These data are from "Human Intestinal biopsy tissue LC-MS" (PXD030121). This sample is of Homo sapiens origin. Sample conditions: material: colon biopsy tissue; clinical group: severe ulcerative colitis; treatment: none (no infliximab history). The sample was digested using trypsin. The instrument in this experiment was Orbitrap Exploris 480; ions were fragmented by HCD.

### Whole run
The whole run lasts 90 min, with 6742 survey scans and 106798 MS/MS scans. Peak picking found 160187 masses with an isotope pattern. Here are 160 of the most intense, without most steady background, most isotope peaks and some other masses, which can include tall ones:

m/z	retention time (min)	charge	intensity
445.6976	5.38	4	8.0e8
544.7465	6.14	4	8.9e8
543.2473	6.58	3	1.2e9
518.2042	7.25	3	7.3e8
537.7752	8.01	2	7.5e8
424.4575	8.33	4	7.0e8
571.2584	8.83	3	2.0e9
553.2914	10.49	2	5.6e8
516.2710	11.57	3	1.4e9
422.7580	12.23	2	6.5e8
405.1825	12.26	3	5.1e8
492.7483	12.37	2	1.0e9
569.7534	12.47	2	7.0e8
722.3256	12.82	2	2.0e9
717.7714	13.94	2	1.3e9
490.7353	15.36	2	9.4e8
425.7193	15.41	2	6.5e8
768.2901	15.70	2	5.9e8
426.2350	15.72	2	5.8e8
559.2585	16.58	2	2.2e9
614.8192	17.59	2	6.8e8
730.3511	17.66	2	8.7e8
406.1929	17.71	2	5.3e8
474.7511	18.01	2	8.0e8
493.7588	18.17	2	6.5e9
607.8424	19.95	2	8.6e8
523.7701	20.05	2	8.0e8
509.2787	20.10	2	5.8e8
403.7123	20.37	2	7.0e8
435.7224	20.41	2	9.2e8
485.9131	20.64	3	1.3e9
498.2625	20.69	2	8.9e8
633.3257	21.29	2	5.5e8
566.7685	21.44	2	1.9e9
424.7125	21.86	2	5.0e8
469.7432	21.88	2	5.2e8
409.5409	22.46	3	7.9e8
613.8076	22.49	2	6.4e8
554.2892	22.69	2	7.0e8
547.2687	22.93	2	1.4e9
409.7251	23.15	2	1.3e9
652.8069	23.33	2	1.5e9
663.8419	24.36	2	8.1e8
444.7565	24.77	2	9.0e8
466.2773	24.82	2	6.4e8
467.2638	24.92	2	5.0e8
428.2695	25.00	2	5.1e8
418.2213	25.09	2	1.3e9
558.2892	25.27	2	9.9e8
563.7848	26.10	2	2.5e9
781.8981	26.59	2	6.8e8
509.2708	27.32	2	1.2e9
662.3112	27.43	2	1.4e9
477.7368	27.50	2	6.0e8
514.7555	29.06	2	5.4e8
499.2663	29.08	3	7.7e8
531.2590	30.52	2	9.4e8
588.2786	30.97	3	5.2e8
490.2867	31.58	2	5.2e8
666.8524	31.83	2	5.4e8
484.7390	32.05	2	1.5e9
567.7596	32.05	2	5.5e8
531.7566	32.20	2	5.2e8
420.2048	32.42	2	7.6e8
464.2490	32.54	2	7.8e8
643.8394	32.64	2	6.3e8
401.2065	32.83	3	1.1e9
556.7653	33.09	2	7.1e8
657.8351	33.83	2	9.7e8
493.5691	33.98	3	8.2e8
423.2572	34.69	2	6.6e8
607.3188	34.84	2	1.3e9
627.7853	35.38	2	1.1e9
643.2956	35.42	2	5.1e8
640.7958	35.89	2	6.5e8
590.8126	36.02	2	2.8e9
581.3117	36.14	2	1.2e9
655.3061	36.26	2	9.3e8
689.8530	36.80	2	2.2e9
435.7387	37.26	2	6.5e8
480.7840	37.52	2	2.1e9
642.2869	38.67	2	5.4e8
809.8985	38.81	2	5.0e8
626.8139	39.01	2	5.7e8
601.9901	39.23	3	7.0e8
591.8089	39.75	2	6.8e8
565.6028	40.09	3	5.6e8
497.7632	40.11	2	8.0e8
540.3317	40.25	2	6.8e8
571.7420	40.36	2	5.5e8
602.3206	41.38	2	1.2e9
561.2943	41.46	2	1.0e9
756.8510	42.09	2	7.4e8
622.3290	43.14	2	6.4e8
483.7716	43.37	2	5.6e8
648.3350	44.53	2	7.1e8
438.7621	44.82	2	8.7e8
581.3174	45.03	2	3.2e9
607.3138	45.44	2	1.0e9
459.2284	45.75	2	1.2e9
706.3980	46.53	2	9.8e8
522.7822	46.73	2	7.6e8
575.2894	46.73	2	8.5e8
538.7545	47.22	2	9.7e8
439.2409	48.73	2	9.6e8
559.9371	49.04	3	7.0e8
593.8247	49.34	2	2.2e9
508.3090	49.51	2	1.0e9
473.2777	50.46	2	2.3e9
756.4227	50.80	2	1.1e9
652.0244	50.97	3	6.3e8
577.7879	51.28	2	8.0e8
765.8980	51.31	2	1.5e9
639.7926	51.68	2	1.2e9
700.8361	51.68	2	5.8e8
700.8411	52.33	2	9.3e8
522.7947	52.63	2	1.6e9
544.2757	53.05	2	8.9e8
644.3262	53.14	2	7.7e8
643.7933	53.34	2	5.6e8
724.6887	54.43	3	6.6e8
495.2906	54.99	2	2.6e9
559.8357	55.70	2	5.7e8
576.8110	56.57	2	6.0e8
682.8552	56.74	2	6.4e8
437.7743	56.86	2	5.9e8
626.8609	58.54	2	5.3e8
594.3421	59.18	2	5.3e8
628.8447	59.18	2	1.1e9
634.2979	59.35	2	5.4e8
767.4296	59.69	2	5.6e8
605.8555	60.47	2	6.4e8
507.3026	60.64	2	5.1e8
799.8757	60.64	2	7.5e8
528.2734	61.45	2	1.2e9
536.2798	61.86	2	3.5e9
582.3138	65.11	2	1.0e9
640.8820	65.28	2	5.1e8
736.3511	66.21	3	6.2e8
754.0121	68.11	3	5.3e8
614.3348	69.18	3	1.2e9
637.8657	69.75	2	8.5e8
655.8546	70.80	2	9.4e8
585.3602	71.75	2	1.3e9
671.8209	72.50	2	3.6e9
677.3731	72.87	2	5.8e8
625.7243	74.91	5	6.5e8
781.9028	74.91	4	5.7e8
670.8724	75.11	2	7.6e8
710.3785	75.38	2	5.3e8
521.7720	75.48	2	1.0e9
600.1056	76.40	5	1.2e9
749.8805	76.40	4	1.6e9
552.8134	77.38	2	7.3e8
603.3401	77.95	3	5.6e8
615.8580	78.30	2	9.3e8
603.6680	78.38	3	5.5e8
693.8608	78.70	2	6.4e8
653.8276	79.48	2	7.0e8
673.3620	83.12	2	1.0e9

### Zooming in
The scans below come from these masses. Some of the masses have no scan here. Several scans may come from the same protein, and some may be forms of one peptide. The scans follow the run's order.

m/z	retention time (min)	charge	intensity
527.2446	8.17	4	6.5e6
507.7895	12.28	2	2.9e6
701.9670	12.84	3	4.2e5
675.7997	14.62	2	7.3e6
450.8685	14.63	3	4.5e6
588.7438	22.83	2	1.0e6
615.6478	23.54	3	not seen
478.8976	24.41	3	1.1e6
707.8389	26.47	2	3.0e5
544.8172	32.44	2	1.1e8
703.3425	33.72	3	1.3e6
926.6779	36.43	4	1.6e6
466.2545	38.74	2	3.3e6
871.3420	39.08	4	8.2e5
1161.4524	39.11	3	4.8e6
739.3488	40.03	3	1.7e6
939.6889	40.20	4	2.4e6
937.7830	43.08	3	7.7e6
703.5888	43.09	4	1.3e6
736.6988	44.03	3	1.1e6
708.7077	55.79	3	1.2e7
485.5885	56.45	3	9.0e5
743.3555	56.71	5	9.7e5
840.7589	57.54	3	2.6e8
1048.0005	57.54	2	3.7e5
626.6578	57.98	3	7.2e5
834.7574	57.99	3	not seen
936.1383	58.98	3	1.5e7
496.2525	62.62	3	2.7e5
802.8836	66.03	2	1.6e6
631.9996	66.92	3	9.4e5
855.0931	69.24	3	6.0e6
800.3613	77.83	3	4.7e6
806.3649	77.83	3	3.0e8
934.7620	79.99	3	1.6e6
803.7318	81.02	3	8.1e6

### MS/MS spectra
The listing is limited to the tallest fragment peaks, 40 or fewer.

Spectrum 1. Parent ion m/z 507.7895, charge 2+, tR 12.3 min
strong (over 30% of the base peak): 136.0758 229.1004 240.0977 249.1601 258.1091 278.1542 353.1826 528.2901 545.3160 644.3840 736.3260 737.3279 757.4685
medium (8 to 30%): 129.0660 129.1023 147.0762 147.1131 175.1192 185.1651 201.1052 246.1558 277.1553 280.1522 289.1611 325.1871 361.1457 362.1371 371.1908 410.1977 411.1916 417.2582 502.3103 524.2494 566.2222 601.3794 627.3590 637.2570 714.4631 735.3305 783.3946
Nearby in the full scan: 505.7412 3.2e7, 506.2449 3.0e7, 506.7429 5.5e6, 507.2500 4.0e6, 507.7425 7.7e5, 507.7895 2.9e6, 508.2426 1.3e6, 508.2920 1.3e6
Suggested sequence: EQLVQK[Carbamyl]AR (strong)
Source protein: 14-3-3 protein gamma (YWHAG, P61981)
Matched peaks: {"175.1192": "y1", "240.0977": "b2-H2O", "246.1558": "y2", "258.1091": "b2", "353.1826": "b3-H2O", "371.1908": "b3", "417.2582": "y3", "528.2901": "y4-NH3", "545.3160": "y4", "627.3590": "y5-NH3", "644.3840": "y5", "757.4685": "y6"}

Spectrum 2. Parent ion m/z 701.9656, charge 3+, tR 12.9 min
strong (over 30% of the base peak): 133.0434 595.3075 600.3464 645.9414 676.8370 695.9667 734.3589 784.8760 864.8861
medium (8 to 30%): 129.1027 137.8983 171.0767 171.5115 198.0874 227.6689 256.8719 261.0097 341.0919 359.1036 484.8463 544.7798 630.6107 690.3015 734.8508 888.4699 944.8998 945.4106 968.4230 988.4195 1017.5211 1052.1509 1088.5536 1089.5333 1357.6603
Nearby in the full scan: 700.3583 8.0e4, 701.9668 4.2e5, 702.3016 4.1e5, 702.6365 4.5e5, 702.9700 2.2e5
Suggested sequence: QSC[Carbamidomethyl]C[Carbamidomethyl]TDYTAEC[Carbamidomethyl]KPQVTR (very strong)
Source protein: Vitronectin (VTN, P04004)
Matched peaks: {"133.0434": "imm C(cam)", "198.0874": "b2-H2O", "359.1036": "b3-NH3", "544.7798": "y9^2", "595.3075": "y10^2", "600.3464": "y5", "676.8370": "y11^2", "695.9667": "prec-H2O^3", "734.3589": "y12^2", "784.8760": "y13^2", "864.8861": "y14^2", "888.4699": "y7", "944.8998": "y15^2", "988.4195": "y16^2", "1017.5211": "y8", "1088.5536": "y9"}

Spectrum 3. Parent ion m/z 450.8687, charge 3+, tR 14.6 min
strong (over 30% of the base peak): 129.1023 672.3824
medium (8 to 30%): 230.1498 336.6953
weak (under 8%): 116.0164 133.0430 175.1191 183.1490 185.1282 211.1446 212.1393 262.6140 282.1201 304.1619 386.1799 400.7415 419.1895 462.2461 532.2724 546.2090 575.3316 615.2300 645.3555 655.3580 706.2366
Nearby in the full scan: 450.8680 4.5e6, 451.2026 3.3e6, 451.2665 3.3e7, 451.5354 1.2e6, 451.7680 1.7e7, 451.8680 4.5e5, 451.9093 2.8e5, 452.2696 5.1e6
Suggested sequence: RDNC[Carbamidomethyl]C[Carbamidomethyl]ILDER (strong)
Source protein: Fibrinogen gamma chain (FGG, P02679)
Matched peaks: {"133.0430": "imm C(cam)", "175.1191": "y1", "304.1619": "y2", "386.1799": "b3", "419.1895": "y3", "532.2724": "y4", "546.2090": "b4", "645.3555": "y5", "706.2366": "b5"}

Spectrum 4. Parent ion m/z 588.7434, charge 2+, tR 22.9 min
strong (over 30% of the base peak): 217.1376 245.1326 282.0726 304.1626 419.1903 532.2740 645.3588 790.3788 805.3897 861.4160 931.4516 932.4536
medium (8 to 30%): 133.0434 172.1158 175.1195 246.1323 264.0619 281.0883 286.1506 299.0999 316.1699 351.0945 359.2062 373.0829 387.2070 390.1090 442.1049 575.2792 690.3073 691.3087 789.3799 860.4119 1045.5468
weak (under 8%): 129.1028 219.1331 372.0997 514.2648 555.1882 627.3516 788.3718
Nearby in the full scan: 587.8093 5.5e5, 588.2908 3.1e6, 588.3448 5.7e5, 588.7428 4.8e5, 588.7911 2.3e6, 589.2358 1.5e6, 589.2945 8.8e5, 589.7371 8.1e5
Against scan 3, the neutral mass is about 174.11 Da lighter. Recurring here: scan 3's y1, y2, y3, y4 and y5. Shifted by that mass: that scan's b4 to 372.0997 (b3 here).
Suggested sequence: D[Dehydrated]NC[Carbamidomethyl]C[Carbamidomethyl]ILDER (strong)
Source protein: Fibrinogen gamma chain (FGG, P02679)
Matched peaks: {"133.0434": "imm C(cam)", "175.1195": "y1", "286.1506": "y2-H2O", "304.1626": "y2", "372.0997": "b3", "387.2070": "internal-C[Carbamidomethyl]IL", "419.1903": "y3", "514.2648": "y4-H2O", "532.2740": "y4", "627.3516": "y5-H2O", "645.3588": "y5", "805.3897": "y6"}

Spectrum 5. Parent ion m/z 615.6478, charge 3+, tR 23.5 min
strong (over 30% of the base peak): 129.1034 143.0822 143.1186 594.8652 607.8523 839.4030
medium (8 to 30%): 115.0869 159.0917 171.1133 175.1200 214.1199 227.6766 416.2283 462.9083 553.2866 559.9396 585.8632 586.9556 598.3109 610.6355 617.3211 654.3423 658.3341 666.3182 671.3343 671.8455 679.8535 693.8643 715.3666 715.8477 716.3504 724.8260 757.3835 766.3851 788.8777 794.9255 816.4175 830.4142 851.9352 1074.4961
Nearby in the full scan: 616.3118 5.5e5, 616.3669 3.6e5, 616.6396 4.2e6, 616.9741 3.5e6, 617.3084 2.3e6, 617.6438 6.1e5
Suggested sequence: AAATTAQEYLK[Carbamyl]THPSGR (very weak)
Source protein: Villin-1 (VIL1, P09327), if the peptide is right
Matched peaks: {"115.0869": "a2", "143.0822": "b2", "175.1200": "y1", "214.1199": "b3", "416.2283": "y4", "553.2866": "y5", "654.3423": "y6", "671.3343": "y11-NH3^2", "679.8535": "y11^2", "715.3666": "b13^2", "757.3835": "y13-NH3^2", "816.4175": "y14^2", "851.9352": "y15^2"}

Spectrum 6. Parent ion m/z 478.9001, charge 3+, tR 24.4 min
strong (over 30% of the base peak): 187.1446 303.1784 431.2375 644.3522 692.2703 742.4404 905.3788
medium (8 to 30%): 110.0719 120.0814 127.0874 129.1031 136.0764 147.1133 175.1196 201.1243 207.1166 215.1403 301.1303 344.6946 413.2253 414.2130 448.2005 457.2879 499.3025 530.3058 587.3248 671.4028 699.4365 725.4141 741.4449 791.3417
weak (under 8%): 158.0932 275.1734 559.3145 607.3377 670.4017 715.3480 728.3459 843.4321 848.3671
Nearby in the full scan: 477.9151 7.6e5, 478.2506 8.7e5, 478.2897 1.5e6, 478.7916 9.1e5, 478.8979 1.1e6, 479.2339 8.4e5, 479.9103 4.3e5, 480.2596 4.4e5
Suggested sequence: YHFEDVGGVQGAR (very strong)
Source protein: Ran guanine nucleotide release factor (RANGRF, Q9HD47)
Matched peaks: {"110.0719": "imm H", "120.0814": "imm F", "136.0764": "imm Y", "158.0932": "y1-NH3", "175.1196": "y1", "301.1303": "b2", "303.1784": "y3", "413.2253": "y4-H2O", "414.2130": "y4-NH3", "431.2375": "y4", "448.2005": "b3", "530.3058": "y5", "587.3248": "y6", "644.3522": "y7", "692.2703": "b5", "791.3417": "b6", "848.3671": "b7", "905.3788": "b8"}

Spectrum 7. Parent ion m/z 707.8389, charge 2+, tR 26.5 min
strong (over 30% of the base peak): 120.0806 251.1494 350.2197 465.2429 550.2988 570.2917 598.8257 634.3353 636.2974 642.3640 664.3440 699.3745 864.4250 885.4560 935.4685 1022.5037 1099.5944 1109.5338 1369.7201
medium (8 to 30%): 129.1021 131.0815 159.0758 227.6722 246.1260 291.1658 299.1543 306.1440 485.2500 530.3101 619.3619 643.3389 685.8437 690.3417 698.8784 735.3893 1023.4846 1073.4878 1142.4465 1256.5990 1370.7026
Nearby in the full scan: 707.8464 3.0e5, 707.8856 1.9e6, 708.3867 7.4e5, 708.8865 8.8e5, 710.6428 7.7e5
Suggested sequence: SAFSSAETTELSGK (very strong)
Source protein: Dehydrogenase/reductase SDR family member 1 (DHRS1, Q96LJ7)
Matched peaks: {"120.0806": "imm F", "129.1021": "y1-H2O", "131.0815": "a2", "159.0758": "b2", "291.1658": "y3", "306.1440": "b3", "634.3353": "y6", "735.3893": "y7", "864.4250": "y8", "935.4685": "y9", "1022.5037": "y10", "1109.5338": "y11", "1256.5990": "y12"}

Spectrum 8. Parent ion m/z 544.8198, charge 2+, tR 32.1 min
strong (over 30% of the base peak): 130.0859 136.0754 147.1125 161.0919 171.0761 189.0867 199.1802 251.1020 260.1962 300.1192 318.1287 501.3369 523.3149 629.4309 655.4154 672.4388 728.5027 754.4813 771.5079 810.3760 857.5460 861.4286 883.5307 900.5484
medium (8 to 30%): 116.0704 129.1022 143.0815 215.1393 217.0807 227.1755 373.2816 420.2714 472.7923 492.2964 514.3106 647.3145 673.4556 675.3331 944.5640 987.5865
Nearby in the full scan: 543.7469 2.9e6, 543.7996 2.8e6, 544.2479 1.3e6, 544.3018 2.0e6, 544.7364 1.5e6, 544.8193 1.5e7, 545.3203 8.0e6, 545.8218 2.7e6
Suggested sequence: TSEVK[Carbamyl]QLIK (strong)
Source protein: Fibrinogen gamma chain (FGG, P02679)
Matched peaks: {"129.1022": "y1-H2O", "130.0859": "y1-NH3", "147.1125": "y1", "161.0919": "a2", "171.0761": "b2-H2O", "189.0867": "b2", "199.1802": "internal-LI-CO", "217.0807": "internal-SE", "227.1755": "internal-LI", "260.1962": "y2", "300.1192": "b3-H2O", "318.1287": "b3", "373.2816": "y3", "501.3369": "y4", "655.4154": "y5-NH3", "672.4388": "y5", "754.4813": "y6-NH3", "771.5079": "y6", "883.5307": "y7-NH3", "900.5484": "y7", "987.5865": "y8"}

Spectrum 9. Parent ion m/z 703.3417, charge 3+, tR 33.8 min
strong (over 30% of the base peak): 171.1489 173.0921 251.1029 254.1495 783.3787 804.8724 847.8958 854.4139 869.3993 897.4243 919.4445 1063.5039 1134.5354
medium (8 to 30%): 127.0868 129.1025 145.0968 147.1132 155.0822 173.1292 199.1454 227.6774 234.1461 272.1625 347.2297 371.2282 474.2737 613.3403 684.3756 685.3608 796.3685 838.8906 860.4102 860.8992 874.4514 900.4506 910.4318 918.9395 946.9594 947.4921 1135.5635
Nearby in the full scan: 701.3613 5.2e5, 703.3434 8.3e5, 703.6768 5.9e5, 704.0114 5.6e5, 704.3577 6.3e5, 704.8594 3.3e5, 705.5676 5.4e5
Suggested sequence: ATVVESSEK[Carbamyl]AYSEAHEISK (moderate)
Source protein: 14-3-3 protein gamma (YWHAG, P61981), if the peptide is right
Matched peaks: {"129.1025": "y1-H2O", "145.0968": "a2", "147.1132": "y1", "155.0822": "b2-H2O", "171.1489": "internal-VV-CO", "173.0921": "b2", "199.1454": "internal-VV", "234.1461": "y2", "251.1029": "internal-YS", "254.1495": "b3-H2O", "272.1625": "b3", "347.2297": "y3", "371.2282": "b4", "613.3403": "y5", "684.3756": "y6", "796.3685": "y7-NH3", "804.8724": "y14^2", "860.4102": "y15-H2O^2", "860.8992": "y15-NH3^2", "869.3993": "y15^2", "900.4506": "y8", "910.4318": "y16-NH3^2", "918.9395": "y16^2", "919.4445": "y16^2+i", "1063.5039": "y9", "1134.5354": "y10"}

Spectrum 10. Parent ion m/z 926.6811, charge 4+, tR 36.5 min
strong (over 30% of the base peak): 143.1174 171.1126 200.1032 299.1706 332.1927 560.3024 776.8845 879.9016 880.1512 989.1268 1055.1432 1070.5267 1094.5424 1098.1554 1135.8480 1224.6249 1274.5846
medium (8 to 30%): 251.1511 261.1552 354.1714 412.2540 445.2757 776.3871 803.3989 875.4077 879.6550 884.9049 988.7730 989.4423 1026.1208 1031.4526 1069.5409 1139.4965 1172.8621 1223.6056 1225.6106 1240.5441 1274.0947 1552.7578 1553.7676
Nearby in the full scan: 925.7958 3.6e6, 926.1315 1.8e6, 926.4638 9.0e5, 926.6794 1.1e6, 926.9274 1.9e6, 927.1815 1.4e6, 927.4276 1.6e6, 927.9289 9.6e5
Suggested sequence: VAQLEAQC[Carbamidomethyl]QEPC[Carbamidomethyl]KDTVQIHDITGKDC[Trioxidation]QDIANK (very weak)
Source protein: Fibrinogen gamma chain (FGG, P02679), if the peptide is right
Matched peaks: {"143.1174": "a2", "171.1126": "b2", "200.1032": "internal-AQ", "251.1511": "internal-IH", "261.1552": "y2", "299.1706": "b3", "332.1927": "y3", "412.2540": "b4", "445.2757": "y4", "560.3024": "y5", "988.7730": "y25^3", "1031.4526": "y26^3", "1055.1432": "y27^3", "1098.1554": "y28^3", "1135.8480": "y29^3", "1139.4965": "y10", "1240.5441": "y11", "1274.0947": "y22^2", "1274.5846": "b22-NH3^2"}

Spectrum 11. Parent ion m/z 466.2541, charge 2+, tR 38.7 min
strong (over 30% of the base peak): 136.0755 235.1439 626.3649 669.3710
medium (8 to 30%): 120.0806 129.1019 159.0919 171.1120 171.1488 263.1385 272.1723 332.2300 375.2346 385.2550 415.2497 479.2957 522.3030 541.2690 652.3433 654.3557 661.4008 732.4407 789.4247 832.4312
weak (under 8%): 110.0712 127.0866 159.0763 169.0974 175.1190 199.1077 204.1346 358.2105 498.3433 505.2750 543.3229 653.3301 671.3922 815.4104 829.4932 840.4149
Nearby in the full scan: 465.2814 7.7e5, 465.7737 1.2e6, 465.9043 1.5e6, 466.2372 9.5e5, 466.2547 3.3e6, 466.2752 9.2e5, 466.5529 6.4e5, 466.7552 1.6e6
Suggested sequence: VYFFK[Carbamyl]GK (strong)
Source protein: Vitronectin (VTN, P04004) (or a close relative)
Matched peaks: {"120.0806": "imm F", "129.1019": "y1-H2O", "136.0755": "imm Y", "204.1346": "y2", "235.1439": "a2", "263.1385": "b2", "358.2105": "y3-NH3", "375.2346": "y3", "505.2750": "y4-NH3", "522.3030": "y4", "652.3433": "y5-NH3", "669.3710": "y5", "815.4104": "y6-NH3", "832.4312": "y6"}

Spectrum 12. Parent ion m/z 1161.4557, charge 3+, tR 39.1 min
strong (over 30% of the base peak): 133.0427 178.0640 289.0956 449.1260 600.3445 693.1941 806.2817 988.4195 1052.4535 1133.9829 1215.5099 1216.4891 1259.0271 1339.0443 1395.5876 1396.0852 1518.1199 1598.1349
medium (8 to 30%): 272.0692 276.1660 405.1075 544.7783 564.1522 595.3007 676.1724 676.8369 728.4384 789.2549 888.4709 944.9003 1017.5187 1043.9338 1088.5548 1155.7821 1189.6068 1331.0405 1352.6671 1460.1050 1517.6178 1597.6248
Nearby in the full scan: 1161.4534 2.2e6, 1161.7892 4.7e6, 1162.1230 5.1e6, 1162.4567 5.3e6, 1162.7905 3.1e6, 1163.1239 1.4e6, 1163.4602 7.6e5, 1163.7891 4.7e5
Against scan 2, the neutral mass is about 1378.47 Da heavier. Recurring here: scan 2's y7, y8, y9, y9^2, y10^2, y11^2, y15^2 and y16^2.
Suggested sequence: C[Carbamidomethyl]QC[Carbamidomethyl]DELC[Carbamidomethyl]SYYQSC[Carbamidomethyl]C[Carbamidomethyl]TDYTAEC[Carbamidomethyl]KPQVTR (very strong)
Source protein: Vitronectin (VTN, P04004)
Matched peaks: {"133.0427": "a1", "272.0692": "b2-NH3", "276.1660": "y2", "289.0956": "b2", "405.1075": "internal-C[Carbamidomethyl]DE", "449.1260": "b3", "544.7783": "y9^2", "564.1522": "b4", "595.3007": "y10^2", "600.3445": "y5", "676.1724": "b5-NH3", "676.8369": "y11^2", "693.1941": "b5", "728.4384": "y6", "789.2549": "b6-NH3", "806.2817": "b6", "888.4709": "y7", "944.9003": "y15^2", "988.4195": "y16^2", "1017.5187": "y8", "1043.9338": "y17-NH3^2", "1052.4535": "y17^2", "1088.5548": "y9", "1133.9829": "y18^2", "1155.7821": "prec-NH3^3", "1189.6068": "y10", "1215.5099": "y19^2", "1259.0271": "y20^2", "1339.0443": "y21^2", "1352.6671": "y11", "1395.5876": "y22^2", "1396.0852": "y22^2+i", "1460.1050": "y23^2", "1517.6178": "y24^2", "1518.1199": "y24^2+i", "1597.6248": "y25^2", "1598.1349": "y25^2+i"}

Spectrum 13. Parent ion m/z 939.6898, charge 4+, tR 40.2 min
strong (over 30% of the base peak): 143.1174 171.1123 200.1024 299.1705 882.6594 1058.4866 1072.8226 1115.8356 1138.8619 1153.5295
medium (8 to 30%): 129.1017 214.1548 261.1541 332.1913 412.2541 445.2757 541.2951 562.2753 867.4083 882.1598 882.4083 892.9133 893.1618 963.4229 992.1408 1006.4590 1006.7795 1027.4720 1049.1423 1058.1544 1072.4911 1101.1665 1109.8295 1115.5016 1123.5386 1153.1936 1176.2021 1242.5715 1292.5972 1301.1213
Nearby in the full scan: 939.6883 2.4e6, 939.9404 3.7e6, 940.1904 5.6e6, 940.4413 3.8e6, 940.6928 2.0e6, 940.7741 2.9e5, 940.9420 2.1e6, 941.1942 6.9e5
Suggested sequence: VAQLEAQC[Carbamidomethyl]QEPC[Carbamidomethyl]KDTVQIHDITGK[Carbamyl]DC[Carbamidomethyl]QDIANK (very weak); else VAQLEAQC[Carbamidomethyl]QEPC[Carbamidomethyl]K[Carbamyl]DTVQIHDITGKDC[Carbamidomethyl]QDIANK (very weak)
These differ only in where the modification sits.
Source protein: Fibrinogen gamma chain (FGG, P02679), if the peptide is right
Matched peaks, taking the likeliest candidate: {"129.1017": "y1-H2O", "143.1174": "a2", "171.1123": "b2", "261.1541": "y2", "299.1705": "b3", "332.1913": "y3", "412.2541": "b4", "445.2757": "y4", "541.2951": "b5", "882.4083": "b8-H2O", "963.4229": "y8", "1072.4911": "y27^3", "1072.8226": "y27^3+i", "1115.5016": "y28^3", "1115.8356": "y28^3+i", "1153.1936": "y29^3", "1153.5295": "y29^3+i", "1242.5715": "y21-H2O^2", "1292.5972": "y11"}

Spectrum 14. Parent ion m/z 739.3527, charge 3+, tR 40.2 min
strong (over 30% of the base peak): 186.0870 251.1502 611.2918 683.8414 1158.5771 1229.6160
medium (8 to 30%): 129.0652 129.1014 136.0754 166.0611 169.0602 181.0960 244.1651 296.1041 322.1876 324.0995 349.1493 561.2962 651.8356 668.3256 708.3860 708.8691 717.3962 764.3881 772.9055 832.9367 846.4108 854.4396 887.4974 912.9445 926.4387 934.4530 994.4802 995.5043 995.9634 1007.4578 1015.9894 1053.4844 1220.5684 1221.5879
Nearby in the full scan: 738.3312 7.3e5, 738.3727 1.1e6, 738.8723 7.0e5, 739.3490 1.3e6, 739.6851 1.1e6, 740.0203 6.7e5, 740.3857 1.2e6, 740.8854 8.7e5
Suggested sequence: GQYC[Carbamidomethyl]YELDEK[Carbamyl]AVRPGYPK (strong)
Source protein: Vitronectin (VTN, P04004)
Matched peaks: {"129.1014": "y1-H2O", "136.0754": "imm Y", "169.0602": "b2-NH3", "186.0870": "b2", "244.1651": "y2", "349.1493": "b3", "561.2962": "y5", "651.8356": "y11^2", "708.3860": "y12^2", "717.3962": "y6", "764.3881": "y13-NH3^2", "772.9055": "y13^2", "854.4396": "y14^2", "887.4974": "y8", "934.4530": "y15^2", "1007.4578": "y16-NH3^2", "1015.9894": "y16^2"}

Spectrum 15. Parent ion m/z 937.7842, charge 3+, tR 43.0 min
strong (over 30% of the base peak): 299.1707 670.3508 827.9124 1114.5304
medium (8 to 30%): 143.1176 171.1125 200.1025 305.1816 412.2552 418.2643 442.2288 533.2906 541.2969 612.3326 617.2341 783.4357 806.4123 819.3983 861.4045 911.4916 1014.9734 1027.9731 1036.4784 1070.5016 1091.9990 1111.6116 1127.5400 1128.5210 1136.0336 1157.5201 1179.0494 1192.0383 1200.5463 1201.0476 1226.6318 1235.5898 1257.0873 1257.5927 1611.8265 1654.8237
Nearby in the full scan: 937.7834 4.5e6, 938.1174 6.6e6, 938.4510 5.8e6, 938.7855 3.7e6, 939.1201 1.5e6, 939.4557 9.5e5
Suggested sequence: VAQLEAQC[Carbamidomethyl]QEPC[Carbamidomethyl]K[Carbamyl]DTVQIHDITGK (strong)
Source protein: Fibrinogen gamma chain (FGG, P02679)
Matched peaks: {"143.1176": "a2", "171.1125": "b2", "200.1025": "internal-AQ", "299.1707": "b3", "305.1816": "y3", "412.2552": "b4", "418.2643": "y4", "442.2288": "internal-AQLE", "533.2906": "y5", "541.2969": "b5", "612.3326": "b6", "670.3508": "y6", "783.4357": "y7", "819.3983": "y14-NH3^2", "827.9124": "y14^2", "911.4916": "y8", "1027.9731": "y17-NH3^2", "1036.4784": "y17^2", "1091.9990": "y18-NH3^2", "1111.6116": "y10", "1136.0336": "y19^2", "1157.5201": "b10", "1192.0383": "y20-NH3^2", "1200.5463": "y20^2", "1201.0476": "y20^2+i", "1226.6318": "y11", "1257.0873": "y21^2", "1257.5927": "y21^2+i", "1654.8237": "y14"}

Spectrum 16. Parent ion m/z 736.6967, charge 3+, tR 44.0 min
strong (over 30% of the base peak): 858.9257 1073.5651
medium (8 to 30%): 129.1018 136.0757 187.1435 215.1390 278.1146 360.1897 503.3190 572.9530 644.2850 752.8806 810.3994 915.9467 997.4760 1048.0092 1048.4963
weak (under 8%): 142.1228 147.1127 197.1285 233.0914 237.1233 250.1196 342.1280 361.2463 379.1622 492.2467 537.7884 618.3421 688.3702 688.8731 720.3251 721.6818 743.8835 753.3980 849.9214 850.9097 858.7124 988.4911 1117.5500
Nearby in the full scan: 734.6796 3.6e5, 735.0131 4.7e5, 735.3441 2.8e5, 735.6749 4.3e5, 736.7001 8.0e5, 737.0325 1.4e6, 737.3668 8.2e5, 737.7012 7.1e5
Suggested sequence: LTYNPDESSKPNMIDAATLK (very strong)
Source protein: Fibrinogen gamma chain (FGG, P02679)
Matched peaks: {"129.1018": "y1-H2O", "136.0757": "imm Y", "147.1127": "y1", "187.1435": "a2", "197.1285": "b2-H2O", "215.1390": "b2", "250.1196": "internal-YN-CO", "278.1146": "internal-YN", "342.1280": "internal-PDE", "360.1897": "b3-H2O", "361.2463": "y3", "379.1622": "internal-TYN", "492.2467": "b4", "503.3190": "y5", "618.3421": "y6", "644.2850": "internal-PDESSK", "688.3702": "y13^2", "688.8731": "y13^2+i", "743.8835": "y14-H2O^2", "752.8806": "y14^2", "810.3994": "y15^2", "849.9214": "y16-H2O^2", "858.9257": "y16^2", "915.9467": "y17^2", "988.4911": "y18-H2O^2", "997.4760": "y18^2", "1048.0092": "y19^2", "1073.5651": "y10"}

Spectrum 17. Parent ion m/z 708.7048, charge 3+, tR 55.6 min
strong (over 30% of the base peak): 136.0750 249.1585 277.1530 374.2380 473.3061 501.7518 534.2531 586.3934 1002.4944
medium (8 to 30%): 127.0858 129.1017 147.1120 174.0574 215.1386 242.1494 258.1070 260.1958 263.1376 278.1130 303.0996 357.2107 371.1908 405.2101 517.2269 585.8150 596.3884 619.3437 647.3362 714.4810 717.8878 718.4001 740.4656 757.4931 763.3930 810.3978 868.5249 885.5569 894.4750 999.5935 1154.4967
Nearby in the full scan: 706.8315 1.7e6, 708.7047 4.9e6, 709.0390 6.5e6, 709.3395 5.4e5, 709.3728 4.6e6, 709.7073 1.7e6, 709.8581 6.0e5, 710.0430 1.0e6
Suggested sequence: YLQEIYNSNNQK[Carbamyl]IVNLK (strong)
Source protein: Fibrinogen gamma chain (FGG, P02679)
Matched peaks: {"129.1017": "y1-H2O", "136.0750": "imm Y", "147.1120": "y1", "242.1494": "internal-LQ", "249.1585": "a2", "258.1070": "internal-QE", "260.1958": "y2", "277.1530": "b2", "278.1130": "internal-YN", "357.2107": "y3-NH3", "371.1908": "internal-LQE", "374.2380": "y3", "405.2101": "b3", "473.3061": "y4", "517.2269": "b4-NH3", "534.2531": "b4", "586.3934": "y5", "619.3437": "a5", "647.3362": "b5", "740.4656": "y6-NH3", "757.4931": "y6", "810.3978": "b6", "868.5249": "y7-NH3", "999.5935": "y8"}

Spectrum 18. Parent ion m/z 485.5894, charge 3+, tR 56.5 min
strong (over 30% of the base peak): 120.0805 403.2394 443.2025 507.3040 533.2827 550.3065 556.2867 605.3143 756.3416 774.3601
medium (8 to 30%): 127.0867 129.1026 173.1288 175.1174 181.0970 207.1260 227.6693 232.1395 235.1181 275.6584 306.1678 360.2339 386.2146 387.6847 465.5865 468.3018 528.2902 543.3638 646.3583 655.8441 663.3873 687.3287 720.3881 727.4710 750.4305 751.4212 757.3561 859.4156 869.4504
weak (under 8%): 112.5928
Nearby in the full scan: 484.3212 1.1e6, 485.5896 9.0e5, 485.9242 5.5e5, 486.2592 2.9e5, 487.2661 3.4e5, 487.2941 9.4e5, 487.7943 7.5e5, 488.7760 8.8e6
Suggested sequence: EPPHLMSIFK[Carbamyl]GR (strong)
Source protein: Villin-1 (VIL1, P09327)
Matched peaks: {"120.0805": "imm F", "175.1174": "y1", "232.1395": "y2", "235.1181": "internal-PH", "275.6584": "y4^2", "386.2146": "y3-NH3", "387.6847": "b7-H2O^2", "403.2394": "y3", "443.2025": "b4-H2O", "533.2827": "y4-NH3", "550.3065": "y4", "556.2867": "b5-H2O", "646.3583": "y5-NH3", "663.3873": "y5", "687.3287": "b6-H2O", "750.4305": "y6", "774.3601": "b7-H2O"}

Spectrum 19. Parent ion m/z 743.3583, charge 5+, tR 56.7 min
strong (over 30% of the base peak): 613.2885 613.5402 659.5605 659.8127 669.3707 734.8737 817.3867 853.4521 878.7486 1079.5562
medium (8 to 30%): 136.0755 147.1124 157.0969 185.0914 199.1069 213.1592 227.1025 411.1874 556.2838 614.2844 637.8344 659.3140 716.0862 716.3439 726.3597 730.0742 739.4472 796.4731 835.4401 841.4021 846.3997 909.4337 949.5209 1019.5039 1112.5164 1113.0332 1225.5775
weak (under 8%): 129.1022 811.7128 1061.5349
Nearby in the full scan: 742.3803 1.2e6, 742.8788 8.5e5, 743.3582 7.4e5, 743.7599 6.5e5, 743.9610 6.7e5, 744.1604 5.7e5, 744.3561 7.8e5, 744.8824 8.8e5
Suggested sequence: SFAHLLPSPEPSPEGSYVGQHSQGLGGHYADSYLK (strong)
Source protein: Isoform 2 of Ribonucleoprotein PTB-binding 1 (RAVER1, Q8IY67-2)
Matched peaks: {"129.1022": "y1-H2O", "136.0755": "imm Y", "147.1124": "y1", "157.0969": "internal-VG", "185.0914": "internal-PS", "199.1069": "internal-PE-CO", "227.1025": "internal-PE", "411.1874": "internal-PSPE", "556.2838": "b5", "669.3707": "b6", "811.7128": "b23^3", "817.3867": "b16^2", "835.4401": "b8-H2O", "841.4021": "y7-H2O", "846.3997": "y24^3", "853.4521": "b8", "878.7486": "y25^3", "909.4337": "y17^2", "1061.5349": "b10-H2O", "1079.5562": "b10", "1112.5164": "y21^2", "1225.5775": "y23^2"}

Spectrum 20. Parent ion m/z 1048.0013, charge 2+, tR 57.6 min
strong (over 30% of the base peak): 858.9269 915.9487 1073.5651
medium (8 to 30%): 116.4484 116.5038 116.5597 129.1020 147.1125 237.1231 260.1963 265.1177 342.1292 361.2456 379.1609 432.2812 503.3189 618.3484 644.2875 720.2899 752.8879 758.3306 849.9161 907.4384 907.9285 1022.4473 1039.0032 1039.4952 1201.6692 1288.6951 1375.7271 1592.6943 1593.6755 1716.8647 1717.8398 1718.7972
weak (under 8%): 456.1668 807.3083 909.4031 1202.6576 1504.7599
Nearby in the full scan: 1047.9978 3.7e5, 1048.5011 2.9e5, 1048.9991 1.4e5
Against scan 16, this peptide measures about 113.08 Da lighter. The peaks in common include that scan's y1, y3, y5, y6, y10, y14^2, y16^2 and y17^2. Moved by the same mass: that scan's b4 to 379.1609 (b3 here).
Suggested sequence: TYNPDESSKPNMIDAATLK (very strong)
Source protein: Fibrinogen gamma chain (FGG, P02679)
Matched peaks: {"129.1020": "y1-H2O", "147.1125": "y1", "237.1231": "a2", "260.1963": "y2", "265.1177": "b2", "342.1292": "internal-PDE", "361.2456": "y3", "379.1609": "b3", "432.2812": "y4", "503.3189": "y5", "618.3484": "y6", "644.2875": "internal-PDESSK", "720.2899": "b6", "752.8879": "y14^2", "807.3083": "b7", "849.9161": "y16-H2O^2", "858.9269": "y16^2", "907.4384": "y17-NH3^2", "909.4031": "b17-H2O^2", "915.9487": "y17^2", "1022.4473": "b9", "1039.0032": "prec-H2O^2", "1039.4952": "prec-NH3^2", "1073.5651": "y10", "1201.6692": "y11", "1288.6951": "y12", "1375.7271": "y13", "1504.7599": "y14", "1592.6943": "b14", "1716.8647": "y16"}

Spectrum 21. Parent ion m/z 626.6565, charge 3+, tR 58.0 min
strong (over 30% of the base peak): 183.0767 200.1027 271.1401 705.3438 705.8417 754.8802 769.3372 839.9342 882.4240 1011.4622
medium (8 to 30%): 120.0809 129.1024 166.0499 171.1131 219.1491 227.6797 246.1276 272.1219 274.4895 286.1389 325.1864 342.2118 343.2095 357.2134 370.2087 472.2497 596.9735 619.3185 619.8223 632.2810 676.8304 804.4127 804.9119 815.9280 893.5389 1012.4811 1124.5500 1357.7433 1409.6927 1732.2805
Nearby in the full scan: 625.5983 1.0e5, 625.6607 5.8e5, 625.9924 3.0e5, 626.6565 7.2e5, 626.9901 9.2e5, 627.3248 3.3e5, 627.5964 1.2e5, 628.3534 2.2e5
Suggested sequence: AQAVVGDLLELHC[Carbamidomethyl]EAPR (very strong)
Source protein: Fc receptor-like protein 5 (FCRL5, Q96RD9)
Matched peaks: {"171.1131": "internal-AV", "183.0767": "b2-NH3", "200.1027": "b2", "271.1401": "b3", "272.1219": "internal-VGD", "286.1389": "internal-GDL", "342.2118": "a4", "343.2095": "y3", "370.2087": "b4", "472.2497": "y4", "619.3185": "y10^2", "619.8223": "y10^2+i", "632.2810": "y5", "676.8304": "y11^2", "705.3438": "y12^2", "705.8417": "y12^2+i", "754.8802": "y13^2", "769.3372": "y6", "804.4127": "y14^2", "804.9119": "y14^2+i", "839.9342": "y15^2", "882.4240": "y7", "1011.4622": "y8", "1124.5500": "y9", "1409.6927": "y12"}

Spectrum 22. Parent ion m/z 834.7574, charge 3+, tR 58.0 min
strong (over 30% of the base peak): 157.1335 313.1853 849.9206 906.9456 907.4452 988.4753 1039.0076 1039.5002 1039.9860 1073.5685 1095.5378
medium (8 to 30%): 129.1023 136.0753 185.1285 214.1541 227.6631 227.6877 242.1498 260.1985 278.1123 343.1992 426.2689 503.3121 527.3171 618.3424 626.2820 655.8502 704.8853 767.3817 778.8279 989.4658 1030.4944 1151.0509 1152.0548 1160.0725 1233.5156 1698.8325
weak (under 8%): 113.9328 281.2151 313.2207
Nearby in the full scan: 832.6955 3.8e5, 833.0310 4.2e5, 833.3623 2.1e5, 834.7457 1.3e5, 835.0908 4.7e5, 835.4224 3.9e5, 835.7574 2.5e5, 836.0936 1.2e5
Suggested sequence: AIQLTYNPD[Dehydrated]ESSKPNMIDAATLK (very weak); else AIQLTYNPDES[Dehydrated]SKPNMIDAATLK (very weak); else AIQLTYNPDESS[Dehydrated]KPNMIDAATLK (very weak); else AIQLTYNPDE[Dehydrated]SSKPNMIDAATLK (very weak)
These differ only in where the modification sits.
Source protein: Fibrinogen gamma chain (FGG, P02679), if the peptide is right
Matched peaks, taking the likeliest candidate: {"129.1023": "y1-H2O", "136.0753": "imm Y", "157.1335": "a2", "185.1285": "b2", "214.1541": "internal-IQ-CO", "242.1498": "internal-IQ", "260.1985": "y2", "278.1123": "internal-YN", "313.1853": "b3", "343.1992": "internal-QLT", "426.2689": "b4", "503.3121": "y5", "527.3171": "b5", "618.3424": "y6", "849.9206": "y16^2", "906.9456": "y17^2", "907.4452": "y17^2+i", "988.4753": "y18^2", "1030.4944": "y19-NH3^2", "1039.0076": "y19^2", "1039.5002": "y19^2+i", "1073.5685": "y10", "1095.5378": "y20^2", "1151.0509": "y21-NH3^2", "1698.8325": "y16"}

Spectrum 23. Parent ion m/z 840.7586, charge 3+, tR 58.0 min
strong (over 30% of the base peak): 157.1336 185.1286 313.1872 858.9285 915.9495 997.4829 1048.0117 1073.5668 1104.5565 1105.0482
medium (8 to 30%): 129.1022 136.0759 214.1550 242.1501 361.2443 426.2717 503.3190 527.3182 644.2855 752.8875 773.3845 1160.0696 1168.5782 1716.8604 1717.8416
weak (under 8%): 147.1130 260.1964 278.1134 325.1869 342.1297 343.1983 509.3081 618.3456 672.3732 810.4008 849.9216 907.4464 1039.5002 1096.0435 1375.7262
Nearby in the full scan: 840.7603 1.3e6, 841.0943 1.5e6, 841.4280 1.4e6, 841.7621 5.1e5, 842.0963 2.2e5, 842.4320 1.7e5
Compared with scan 16, the neutral mass is about 312.19 Da heavier. Shared peaks include that scan's y6, y10, y14^2, y15^2, y16^2, y17^2, y18^2 and y19^2. Moved by the same mass: scan 16's b2 to 527.3182 (b5 here).
Suggested sequence: AIQLTYNPDESSKPNMIDAATLK (very strong)
Source protein: Fibrinogen gamma chain (FGG, P02679)
Matched peaks: {"129.1022": "y1-H2O", "136.0759": "imm Y", "147.1130": "y1", "157.1336": "a2", "185.1286": "b2", "214.1550": "internal-IQ-CO", "242.1501": "internal-IQ", "260.1964": "y2", "278.1134": "internal-YN", "313.1872": "b3", "325.1869": "internal-QLT-H2O", "342.1297": "internal-PDE", "343.1983": "internal-QLT", "361.2443": "y3", "426.2717": "b4", "503.3190": "y5", "509.3081": "b5-H2O", "527.3182": "b5", "618.3456": "y6", "644.2855": "internal-PDESSK", "672.3732": "b6-H2O", "752.8875": "y14^2", "810.4008": "y15^2", "849.9216": "y16-H2O^2", "858.9285": "y16^2", "915.9495": "y17^2", "997.4829": "y18^2", "1039.5002": "y19-NH3^2", "1048.0117": "y19^2", "1073.5668": "y10", "1096.0435": "y20-NH3^2", "1104.5565": "y20^2", "1160.0696": "y21-NH3^2", "1168.5782": "y21^2", "1375.7262": "y13", "1716.8604": "y16"}

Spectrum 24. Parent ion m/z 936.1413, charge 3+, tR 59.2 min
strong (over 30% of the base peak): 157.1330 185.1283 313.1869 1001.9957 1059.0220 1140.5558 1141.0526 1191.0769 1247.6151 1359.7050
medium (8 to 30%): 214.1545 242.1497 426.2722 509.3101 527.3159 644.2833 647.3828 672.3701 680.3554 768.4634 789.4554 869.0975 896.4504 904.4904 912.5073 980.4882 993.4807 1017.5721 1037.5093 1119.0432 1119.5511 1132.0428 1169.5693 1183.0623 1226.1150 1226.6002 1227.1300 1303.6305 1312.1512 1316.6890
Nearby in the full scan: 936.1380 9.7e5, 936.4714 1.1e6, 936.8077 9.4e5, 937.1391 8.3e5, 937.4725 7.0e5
Suggested sequence: no reliable match

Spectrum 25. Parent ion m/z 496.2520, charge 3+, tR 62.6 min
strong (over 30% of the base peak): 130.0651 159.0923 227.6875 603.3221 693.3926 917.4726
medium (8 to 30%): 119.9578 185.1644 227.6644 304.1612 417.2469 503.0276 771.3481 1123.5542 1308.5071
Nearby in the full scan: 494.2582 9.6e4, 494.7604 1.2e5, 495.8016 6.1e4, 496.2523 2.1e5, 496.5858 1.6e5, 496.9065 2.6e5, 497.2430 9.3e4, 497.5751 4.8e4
Suggested sequence: DGIFHNSIWLER (strong)
Source protein: Tumor necrosis factor-inducible gene 6 protein (TNFAIP6, P98066)
Matched peaks: {"159.0923": "imm W", "304.1612": "y2", "417.2469": "y3", "603.3221": "y4", "771.3481": "b7", "917.4726": "y7"}

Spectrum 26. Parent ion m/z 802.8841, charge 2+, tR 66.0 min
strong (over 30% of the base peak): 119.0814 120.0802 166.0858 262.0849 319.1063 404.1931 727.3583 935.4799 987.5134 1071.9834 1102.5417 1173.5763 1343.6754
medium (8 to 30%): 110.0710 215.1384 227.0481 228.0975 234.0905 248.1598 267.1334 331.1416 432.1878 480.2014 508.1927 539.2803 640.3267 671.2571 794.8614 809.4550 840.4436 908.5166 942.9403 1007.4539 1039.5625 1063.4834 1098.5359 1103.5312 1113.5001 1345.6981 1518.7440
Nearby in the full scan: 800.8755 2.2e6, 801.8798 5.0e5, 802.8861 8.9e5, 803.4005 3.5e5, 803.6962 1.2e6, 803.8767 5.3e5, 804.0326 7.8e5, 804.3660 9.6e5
Suggested sequence: TC[Carbamidomethyl]GIADFLSTYQTK (very strong)
Source protein: Fibrinogen gamma chain (FGG, P02679)
Matched peaks: {"120.0802": "imm F", "234.0905": "a2", "248.1598": "y2", "262.0849": "b2", "319.1063": "b3", "331.1416": "internal-C[Carbamidomethyl]GI", "404.1931": "a4", "432.1878": "b4", "539.2803": "y4", "640.3267": "y5", "727.3583": "y6", "840.4436": "y7", "987.5134": "y8", "1102.5417": "y9", "1173.5763": "y10", "1343.6754": "y12"}

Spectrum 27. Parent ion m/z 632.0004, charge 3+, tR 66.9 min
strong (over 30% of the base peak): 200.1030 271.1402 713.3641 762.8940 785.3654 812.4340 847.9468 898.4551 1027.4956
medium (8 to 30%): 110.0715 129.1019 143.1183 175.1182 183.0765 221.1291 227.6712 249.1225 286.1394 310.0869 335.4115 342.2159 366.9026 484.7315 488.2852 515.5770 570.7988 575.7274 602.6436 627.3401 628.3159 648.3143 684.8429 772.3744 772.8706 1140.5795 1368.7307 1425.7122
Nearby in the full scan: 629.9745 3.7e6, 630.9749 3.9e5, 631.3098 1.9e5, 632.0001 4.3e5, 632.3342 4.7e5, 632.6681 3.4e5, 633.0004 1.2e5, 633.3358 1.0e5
Suggested sequence: AQAVVGDLLELHC[Carbamidomethyl]EALR (very strong)
Source protein: Fc receptor-like protein 5 (FCRL5, Q96RD9)
Matched peaks: {"110.0715": "imm H", "175.1182": "y1", "183.0765": "b2-NH3", "200.1030": "b2", "271.1402": "b3", "286.1394": "internal-GDL", "342.2159": "y3-NH3", "488.2852": "y4", "570.7988": "y9^2", "627.3401": "y10^2", "648.3143": "y5", "684.8429": "y11^2", "713.3641": "y12^2", "762.8940": "y13^2", "785.3654": "y6", "812.4340": "y14^2", "847.9468": "y15^2", "898.4551": "y7", "1027.4956": "y8", "1140.5795": "y9", "1425.7122": "y12"}

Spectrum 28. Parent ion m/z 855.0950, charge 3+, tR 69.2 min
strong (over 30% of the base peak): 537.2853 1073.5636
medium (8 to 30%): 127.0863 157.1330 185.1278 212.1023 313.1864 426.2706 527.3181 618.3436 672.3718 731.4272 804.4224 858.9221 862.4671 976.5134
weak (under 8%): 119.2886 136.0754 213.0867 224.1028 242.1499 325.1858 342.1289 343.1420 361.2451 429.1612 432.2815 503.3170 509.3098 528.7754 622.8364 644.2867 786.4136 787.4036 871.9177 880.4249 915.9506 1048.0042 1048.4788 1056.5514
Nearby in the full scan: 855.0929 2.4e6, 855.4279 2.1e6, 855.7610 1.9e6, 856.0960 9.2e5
Compared with scan 23, the neutral mass is about 43.01 Da heavier. The peaks in common include that scan's b2, b3, b4, b5, y3, y5, y6 and y10. Moved by the same mass, divided by the ion's charge: scan 23's y16^2 to 880.4249.
Suggested sequence: AIQLTYNPDESSK[Carbamyl]PNMIDAATLK (strong)
Source protein: Fibrinogen gamma chain (FGG, P02679)
Matched peaks: {"136.0754": "imm Y", "157.1330": "a2", "185.1278": "b2", "212.1023": "internal-NP", "213.0867": "internal-PD", "242.1499": "internal-IQ", "313.1864": "b3", "342.1289": "internal-PDE", "343.1420": "internal-PNM", "361.2451": "y3", "426.2706": "b4", "429.1612": "internal-PDES", "432.2815": "y4", "503.3170": "y5", "509.3098": "b5-H2O", "527.3181": "b5", "528.7754": "y10-NH3^2", "537.2853": "y10^2", "618.3436": "y6", "622.8364": "y11^2", "672.3718": "b6-H2O", "731.4272": "y7", "786.4136": "b7-H2O", "787.4036": "b7-NH3", "804.4224": "b7", "862.4671": "y8", "871.9177": "y16-NH3^2", "880.4249": "y16^2", "976.5134": "y9", "1073.5636": "y10"}

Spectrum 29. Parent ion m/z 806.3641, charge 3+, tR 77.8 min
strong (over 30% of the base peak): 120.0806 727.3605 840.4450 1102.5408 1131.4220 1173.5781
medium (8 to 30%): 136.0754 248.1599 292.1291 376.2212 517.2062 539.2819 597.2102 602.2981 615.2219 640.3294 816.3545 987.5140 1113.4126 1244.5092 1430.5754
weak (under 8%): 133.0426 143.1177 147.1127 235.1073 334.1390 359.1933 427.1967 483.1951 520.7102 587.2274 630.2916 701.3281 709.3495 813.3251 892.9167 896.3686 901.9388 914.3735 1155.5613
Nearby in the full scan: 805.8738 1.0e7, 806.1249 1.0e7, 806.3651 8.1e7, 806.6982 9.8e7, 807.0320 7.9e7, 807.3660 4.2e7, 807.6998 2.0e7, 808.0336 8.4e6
Against scan 26, this peptide measures about 812.32 Da heavier. Recurring here: scan 26's y2, y4, y5, y6, y7, y8, y9 and y10. Shifted by that mass: that scan's b3 to 1131.4220 (b10 here), b4 to 1244.5092 (b11 here).
Suggested sequence: FGSYC[Carbamidomethyl]PTTC[Carbamidomethyl]GIADFLSTYQTK (very strong)
Source protein: Fibrinogen gamma chain (FGG, P02679)
Matched peaks: {"120.0806": "imm F", "133.0426": "imm C(cam)", "136.0754": "imm Y", "147.1127": "y1", "248.1599": "y2", "292.1291": "b3", "334.1390": "internal-ADF", "359.1933": "y3-NH3", "376.2212": "y3", "517.2062": "internal-PTTC[Carbamidomethyl]G", "539.2819": "y4", "587.2274": "a5", "597.2102": "b5-H2O", "615.2219": "b5", "630.2916": "internal-PTTC[Carbamidomethyl]GI", "640.3294": "y5", "709.3495": "y6-H2O", "727.3605": "y6", "813.3251": "b7", "840.4450": "y7", "896.3686": "b8-H2O", "901.9388": "y16^2", "914.3735": "b8", "987.5140": "y8", "1102.5408": "y9", "1113.4126": "b10-H2O", "1131.4220": "b10", "1155.5613": "y10-H2O", "1173.5781": "y10", "1244.5092": "b11", "1430.5754": "b13"}

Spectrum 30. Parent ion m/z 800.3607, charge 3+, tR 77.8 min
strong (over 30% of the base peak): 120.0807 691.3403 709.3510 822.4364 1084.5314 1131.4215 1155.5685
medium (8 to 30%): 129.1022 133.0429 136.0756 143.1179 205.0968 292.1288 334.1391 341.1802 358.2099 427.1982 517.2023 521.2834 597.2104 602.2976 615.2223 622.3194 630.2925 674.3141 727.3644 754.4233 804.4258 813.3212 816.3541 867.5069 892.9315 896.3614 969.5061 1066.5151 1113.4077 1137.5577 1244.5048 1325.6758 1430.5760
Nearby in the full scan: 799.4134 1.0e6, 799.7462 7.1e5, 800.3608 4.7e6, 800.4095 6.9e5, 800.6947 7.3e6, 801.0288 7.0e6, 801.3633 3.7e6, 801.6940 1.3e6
Compared with scan 29, this peptide measures about 18.01 Da lighter. Recurring here: scan 29's b3, b5, b7, b10, b11 and b13. Shifted by that mass: that scan's y3 to 358.2099, y5 to 622.3194, y6 to 709.3510, y7 to 822.4364, y8 to 969.5061.
Suggested sequence: FGSYC[Carbamidomethyl]PTTC[Carbamidomethyl]GIADFLSTYQT[Dehydrated]K (strong)
Source protein: Fibrinogen gamma chain (FGG, P02679)
Matched peaks: {"120.0807": "imm F", "129.1022": "y1-H2O", "133.0429": "imm C(cam)", "136.0756": "imm Y", "205.0968": "b2", "292.1288": "b3", "334.1391": "internal-ADF", "341.1802": "y3-NH3", "358.2099": "y3", "597.2104": "b5-H2O", "615.2223": "b5", "622.3194": "y5", "630.2925": "internal-PTTC[Carbamidomethyl]GI", "691.3403": "y6-H2O", "709.3510": "y6", "804.4258": "y7-H2O", "813.3212": "b7", "822.4364": "y7", "892.9315": "y16^2", "896.3614": "b8-H2O", "969.5061": "y8", "1066.5151": "y9-H2O", "1084.5314": "y9", "1113.4077": "b10-H2O", "1131.4215": "b10", "1137.5577": "y10-H2O", "1155.5685": "y10", "1244.5048": "b11", "1325.6758": "y12", "1430.5760": "b13"}

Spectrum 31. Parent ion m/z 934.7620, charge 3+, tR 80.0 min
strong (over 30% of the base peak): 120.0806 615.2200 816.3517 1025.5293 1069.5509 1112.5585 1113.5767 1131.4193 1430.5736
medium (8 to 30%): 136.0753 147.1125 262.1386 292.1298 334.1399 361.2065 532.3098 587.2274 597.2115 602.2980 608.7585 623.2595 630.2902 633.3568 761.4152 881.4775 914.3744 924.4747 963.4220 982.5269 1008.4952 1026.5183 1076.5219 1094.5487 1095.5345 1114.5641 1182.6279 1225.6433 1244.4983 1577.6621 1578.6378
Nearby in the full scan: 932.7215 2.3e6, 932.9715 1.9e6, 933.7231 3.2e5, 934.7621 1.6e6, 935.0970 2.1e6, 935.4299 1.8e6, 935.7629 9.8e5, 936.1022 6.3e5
Relative to scan 29, this peptide measures about 385.19 Da heavier. The peaks in common include that scan's b3, b5, b8, b10, b11, b13 and y1. Moved by the same mass: that scan's y2 to 633.3568 (y5 here), y3 to 761.4152 (y6 here), y4 to 924.4747 (y7 here), y5 to 1025.5293 (y8 here), y6 to 1112.5585 (y9 here).
Suggested sequence: FGSYC[Carbamidomethyl]PTTC[Carbamidomethyl]GIADFLSTYQTK[Carbamyl]VDK (strong)
Source protein: Fibrinogen gamma chain (FGG, P02679)
Matched peaks: {"120.0806": "imm F", "136.0753": "imm Y", "147.1125": "y1", "262.1386": "y2", "292.1298": "b3", "334.1399": "internal-ADF", "361.2065": "y3", "532.3098": "y4", "587.2274": "a5", "597.2115": "b5-H2O", "615.2200": "b5", "630.2902": "internal-PTTC[Carbamidomethyl]GI", "633.3568": "y5", "761.4152": "y6", "914.3744": "b8", "924.4747": "y7", "1008.4952": "y8-NH3", "1025.5293": "y8", "1094.5487": "y19^2", "1095.5345": "y9-NH3", "1112.5585": "y9", "1131.4193": "b10", "1225.6433": "y10", "1244.4983": "b11", "1430.5736": "b13", "1577.6621": "b14"}

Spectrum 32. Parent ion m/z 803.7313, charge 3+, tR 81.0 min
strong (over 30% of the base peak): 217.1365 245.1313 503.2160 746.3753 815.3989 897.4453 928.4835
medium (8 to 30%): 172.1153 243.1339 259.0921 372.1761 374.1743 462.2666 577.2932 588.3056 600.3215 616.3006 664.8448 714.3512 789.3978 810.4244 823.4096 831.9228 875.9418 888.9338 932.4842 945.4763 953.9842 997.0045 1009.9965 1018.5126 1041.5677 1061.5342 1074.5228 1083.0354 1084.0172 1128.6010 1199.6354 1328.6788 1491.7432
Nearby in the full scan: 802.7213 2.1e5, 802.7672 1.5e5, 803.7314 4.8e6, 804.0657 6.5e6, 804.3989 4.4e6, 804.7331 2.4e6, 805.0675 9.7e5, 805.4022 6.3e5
Suggested sequence: MLEEIMK[Carbamyl]YEASILTHDSSIR (strong)
Source protein: Fibrinogen gamma chain (FGG, P02679)
Matched peaks: {"217.1365": "a2", "243.1339": "internal-LE", "245.1313": "b2", "259.0921": "internal-EE", "372.1761": "internal-LEE", "374.1743": "b3", "462.2666": "y4", "503.2160": "b4", "577.2932": "y5", "588.3056": "a5", "600.3215": "y11^2", "616.3006": "b5", "664.8448": "y12^2", "714.3512": "y6", "746.3753": "y13^2", "815.3989": "y7", "823.4096": "y14-NH3^2", "831.9228": "y14^2", "888.9338": "y15-NH3^2", "897.4453": "y15^2", "928.4835": "y8", "945.4763": "y16-NH3^2", "953.9842": "y16^2", "1009.9965": "y17-NH3^2", "1018.5126": "y17^2", "1041.5677": "y9", "1074.5228": "y18-NH3^2", "1083.0354": "y18^2", "1128.6010": "y10", "1199.6354": "y11", "1328.6788": "y12", "1491.7432": "y13"}

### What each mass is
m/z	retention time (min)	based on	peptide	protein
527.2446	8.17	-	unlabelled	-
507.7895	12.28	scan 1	EQLVQK[Carbamyl]AR	YWHAG
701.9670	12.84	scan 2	QSC[Carbamidomethyl]C[Carbamidomethyl]TDYTAEC[Carbamidomethyl]KPQVTR	VTN
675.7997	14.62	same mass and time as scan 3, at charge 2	RDNC[Carbamidomethyl]C[Carbamidomethyl]ILDER	FGG
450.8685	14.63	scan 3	RDNC[Carbamidomethyl]C[Carbamidomethyl]ILDER	FGG
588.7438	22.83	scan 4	D[Dehydrated]NC[Carbamidomethyl]C[Carbamidomethyl]ILDER	FGG
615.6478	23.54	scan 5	AAATTAQEYLK[Carbamyl]THPSGR (only a guess)	VIL1, if the peptide is right
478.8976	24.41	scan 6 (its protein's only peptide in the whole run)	YHFEDVGGVQGAR	RANGRF (rests on one peptide)
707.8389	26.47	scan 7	SAFSSAETTELSGK	DHRS1
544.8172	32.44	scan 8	TSEVK[Carbamyl]QLIK	FGG
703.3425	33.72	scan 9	ATVVESSEK[Carbamyl]AYSEAHEISK (uncertain)	YWHAG, if the peptide is right
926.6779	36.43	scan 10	VAQLEAQC[Carbamidomethyl]QEPC[Carbamidomethyl]KDTVQIHDITGKDC[Trioxidation]QDIANK (only a guess)	FGG, if the peptide is right
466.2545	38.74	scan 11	VYFFK[Carbamyl]GK	VTN (or a close relative)
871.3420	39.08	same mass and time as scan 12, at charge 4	C[Carbamidomethyl]QC[Carbamidomethyl]DELC[Carbamidomethyl]SYYQSC[Carbamidomethyl]C[Carbamidomethyl]TDYTAEC[Carbamidomethyl]KPQVTR	VTN
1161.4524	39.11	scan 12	C[Carbamidomethyl]QC[Carbamidomethyl]DELC[Carbamidomethyl]SYYQSC[Carbamidomethyl]C[Carbamidomethyl]TDYTAEC[Carbamidomethyl]KPQVTR	VTN
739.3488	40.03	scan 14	GQYC[Carbamidomethyl]YELDEK[Carbamyl]AVRPGYPK	VTN
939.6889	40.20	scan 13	VAQLEAQC[Carbamidomethyl]QEPC[Carbamidomethyl]KDTVQIHDITGK[Carbamyl]DC[Carbamidomethyl]QDIANK (only a guess)	FGG, if the peptide is right
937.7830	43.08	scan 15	VAQLEAQC[Carbamidomethyl]QEPC[Carbamidomethyl]K[Carbamyl]DTVQIHDITGK	FGG
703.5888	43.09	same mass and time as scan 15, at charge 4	VAQLEAQC[Carbamidomethyl]QEPC[Carbamidomethyl]K[Carbamyl]DTVQIHDITGK	FGG
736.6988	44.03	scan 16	LTYNPDESSKPNMIDAATLK	FGG
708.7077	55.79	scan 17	YLQEIYNSNNQK[Carbamyl]IVNLK	FGG
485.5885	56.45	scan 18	EPPHLMSIFK[Carbamyl]GR	VIL1
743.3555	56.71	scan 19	SFAHLLPSPEPSPEGSYVGQHSQGLGGHYADSYLK	RAVER1
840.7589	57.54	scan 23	AIQLTYNPDESSKPNMIDAATLK	FGG
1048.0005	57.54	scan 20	TYNPDESSKPNMIDAATLK	FGG
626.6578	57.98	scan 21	AQAVVGDLLELHC[Carbamidomethyl]EAPR	FCRL5
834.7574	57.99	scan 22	AIQLTYNPD[Dehydrated]ESSKPNMIDAATLK (only a guess)	FGG, if the peptide is right
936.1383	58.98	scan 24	unlabelled	-
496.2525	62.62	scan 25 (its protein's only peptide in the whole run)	DGIFHNSIWLER	TNFAIP6 (rests on one peptide)
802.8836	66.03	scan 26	TC[Carbamidomethyl]GIADFLSTYQTK	FGG
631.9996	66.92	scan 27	AQAVVGDLLELHC[Carbamidomethyl]EALR	FCRL5
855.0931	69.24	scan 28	AIQLTYNPDESSK[Carbamyl]PNMIDAATLK	FGG
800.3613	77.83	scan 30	FGSYC[Carbamidomethyl]PTTC[Carbamidomethyl]GIADFLSTYQT[Dehydrated]K	FGG
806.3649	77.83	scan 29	FGSYC[Carbamidomethyl]PTTC[Carbamidomethyl]GIADFLSTYQTK	FGG
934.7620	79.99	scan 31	FGSYC[Carbamidomethyl]PTTC[Carbamidomethyl]GIADFLSTYQTK[Carbamyl]VDK	FGG
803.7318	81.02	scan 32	MLEEIMK[Carbamyl]YEASILTHDSSIR	FGG

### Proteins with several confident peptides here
- Scans 2, 11, 12 and 14: 4 peptides of Vitronectin (VTN, P04004). These scans cover residues 38-64, 177-194 and 271-277 of its 478 residues. 1 of the peptides could also come from a close relative.
- Scans 3, 4, 8, 15, 16, 17, 20, 23, 26, 28, 29, 30, 31 and 32: 12 peptides of Fibrinogen gamma chain (FGG, P02679). These scans cover residues 31-64, 80-111, 115-151 and 154-177 of its 453 residues. Scans 10, 13 and 22 may belong here too.
- Scans 21 and 27: 2 peptides of Fc receptor-like protein 5 (FCRL5, Q96RD9). These scans cover residues 575-591 and 668-684 of its 977 residues.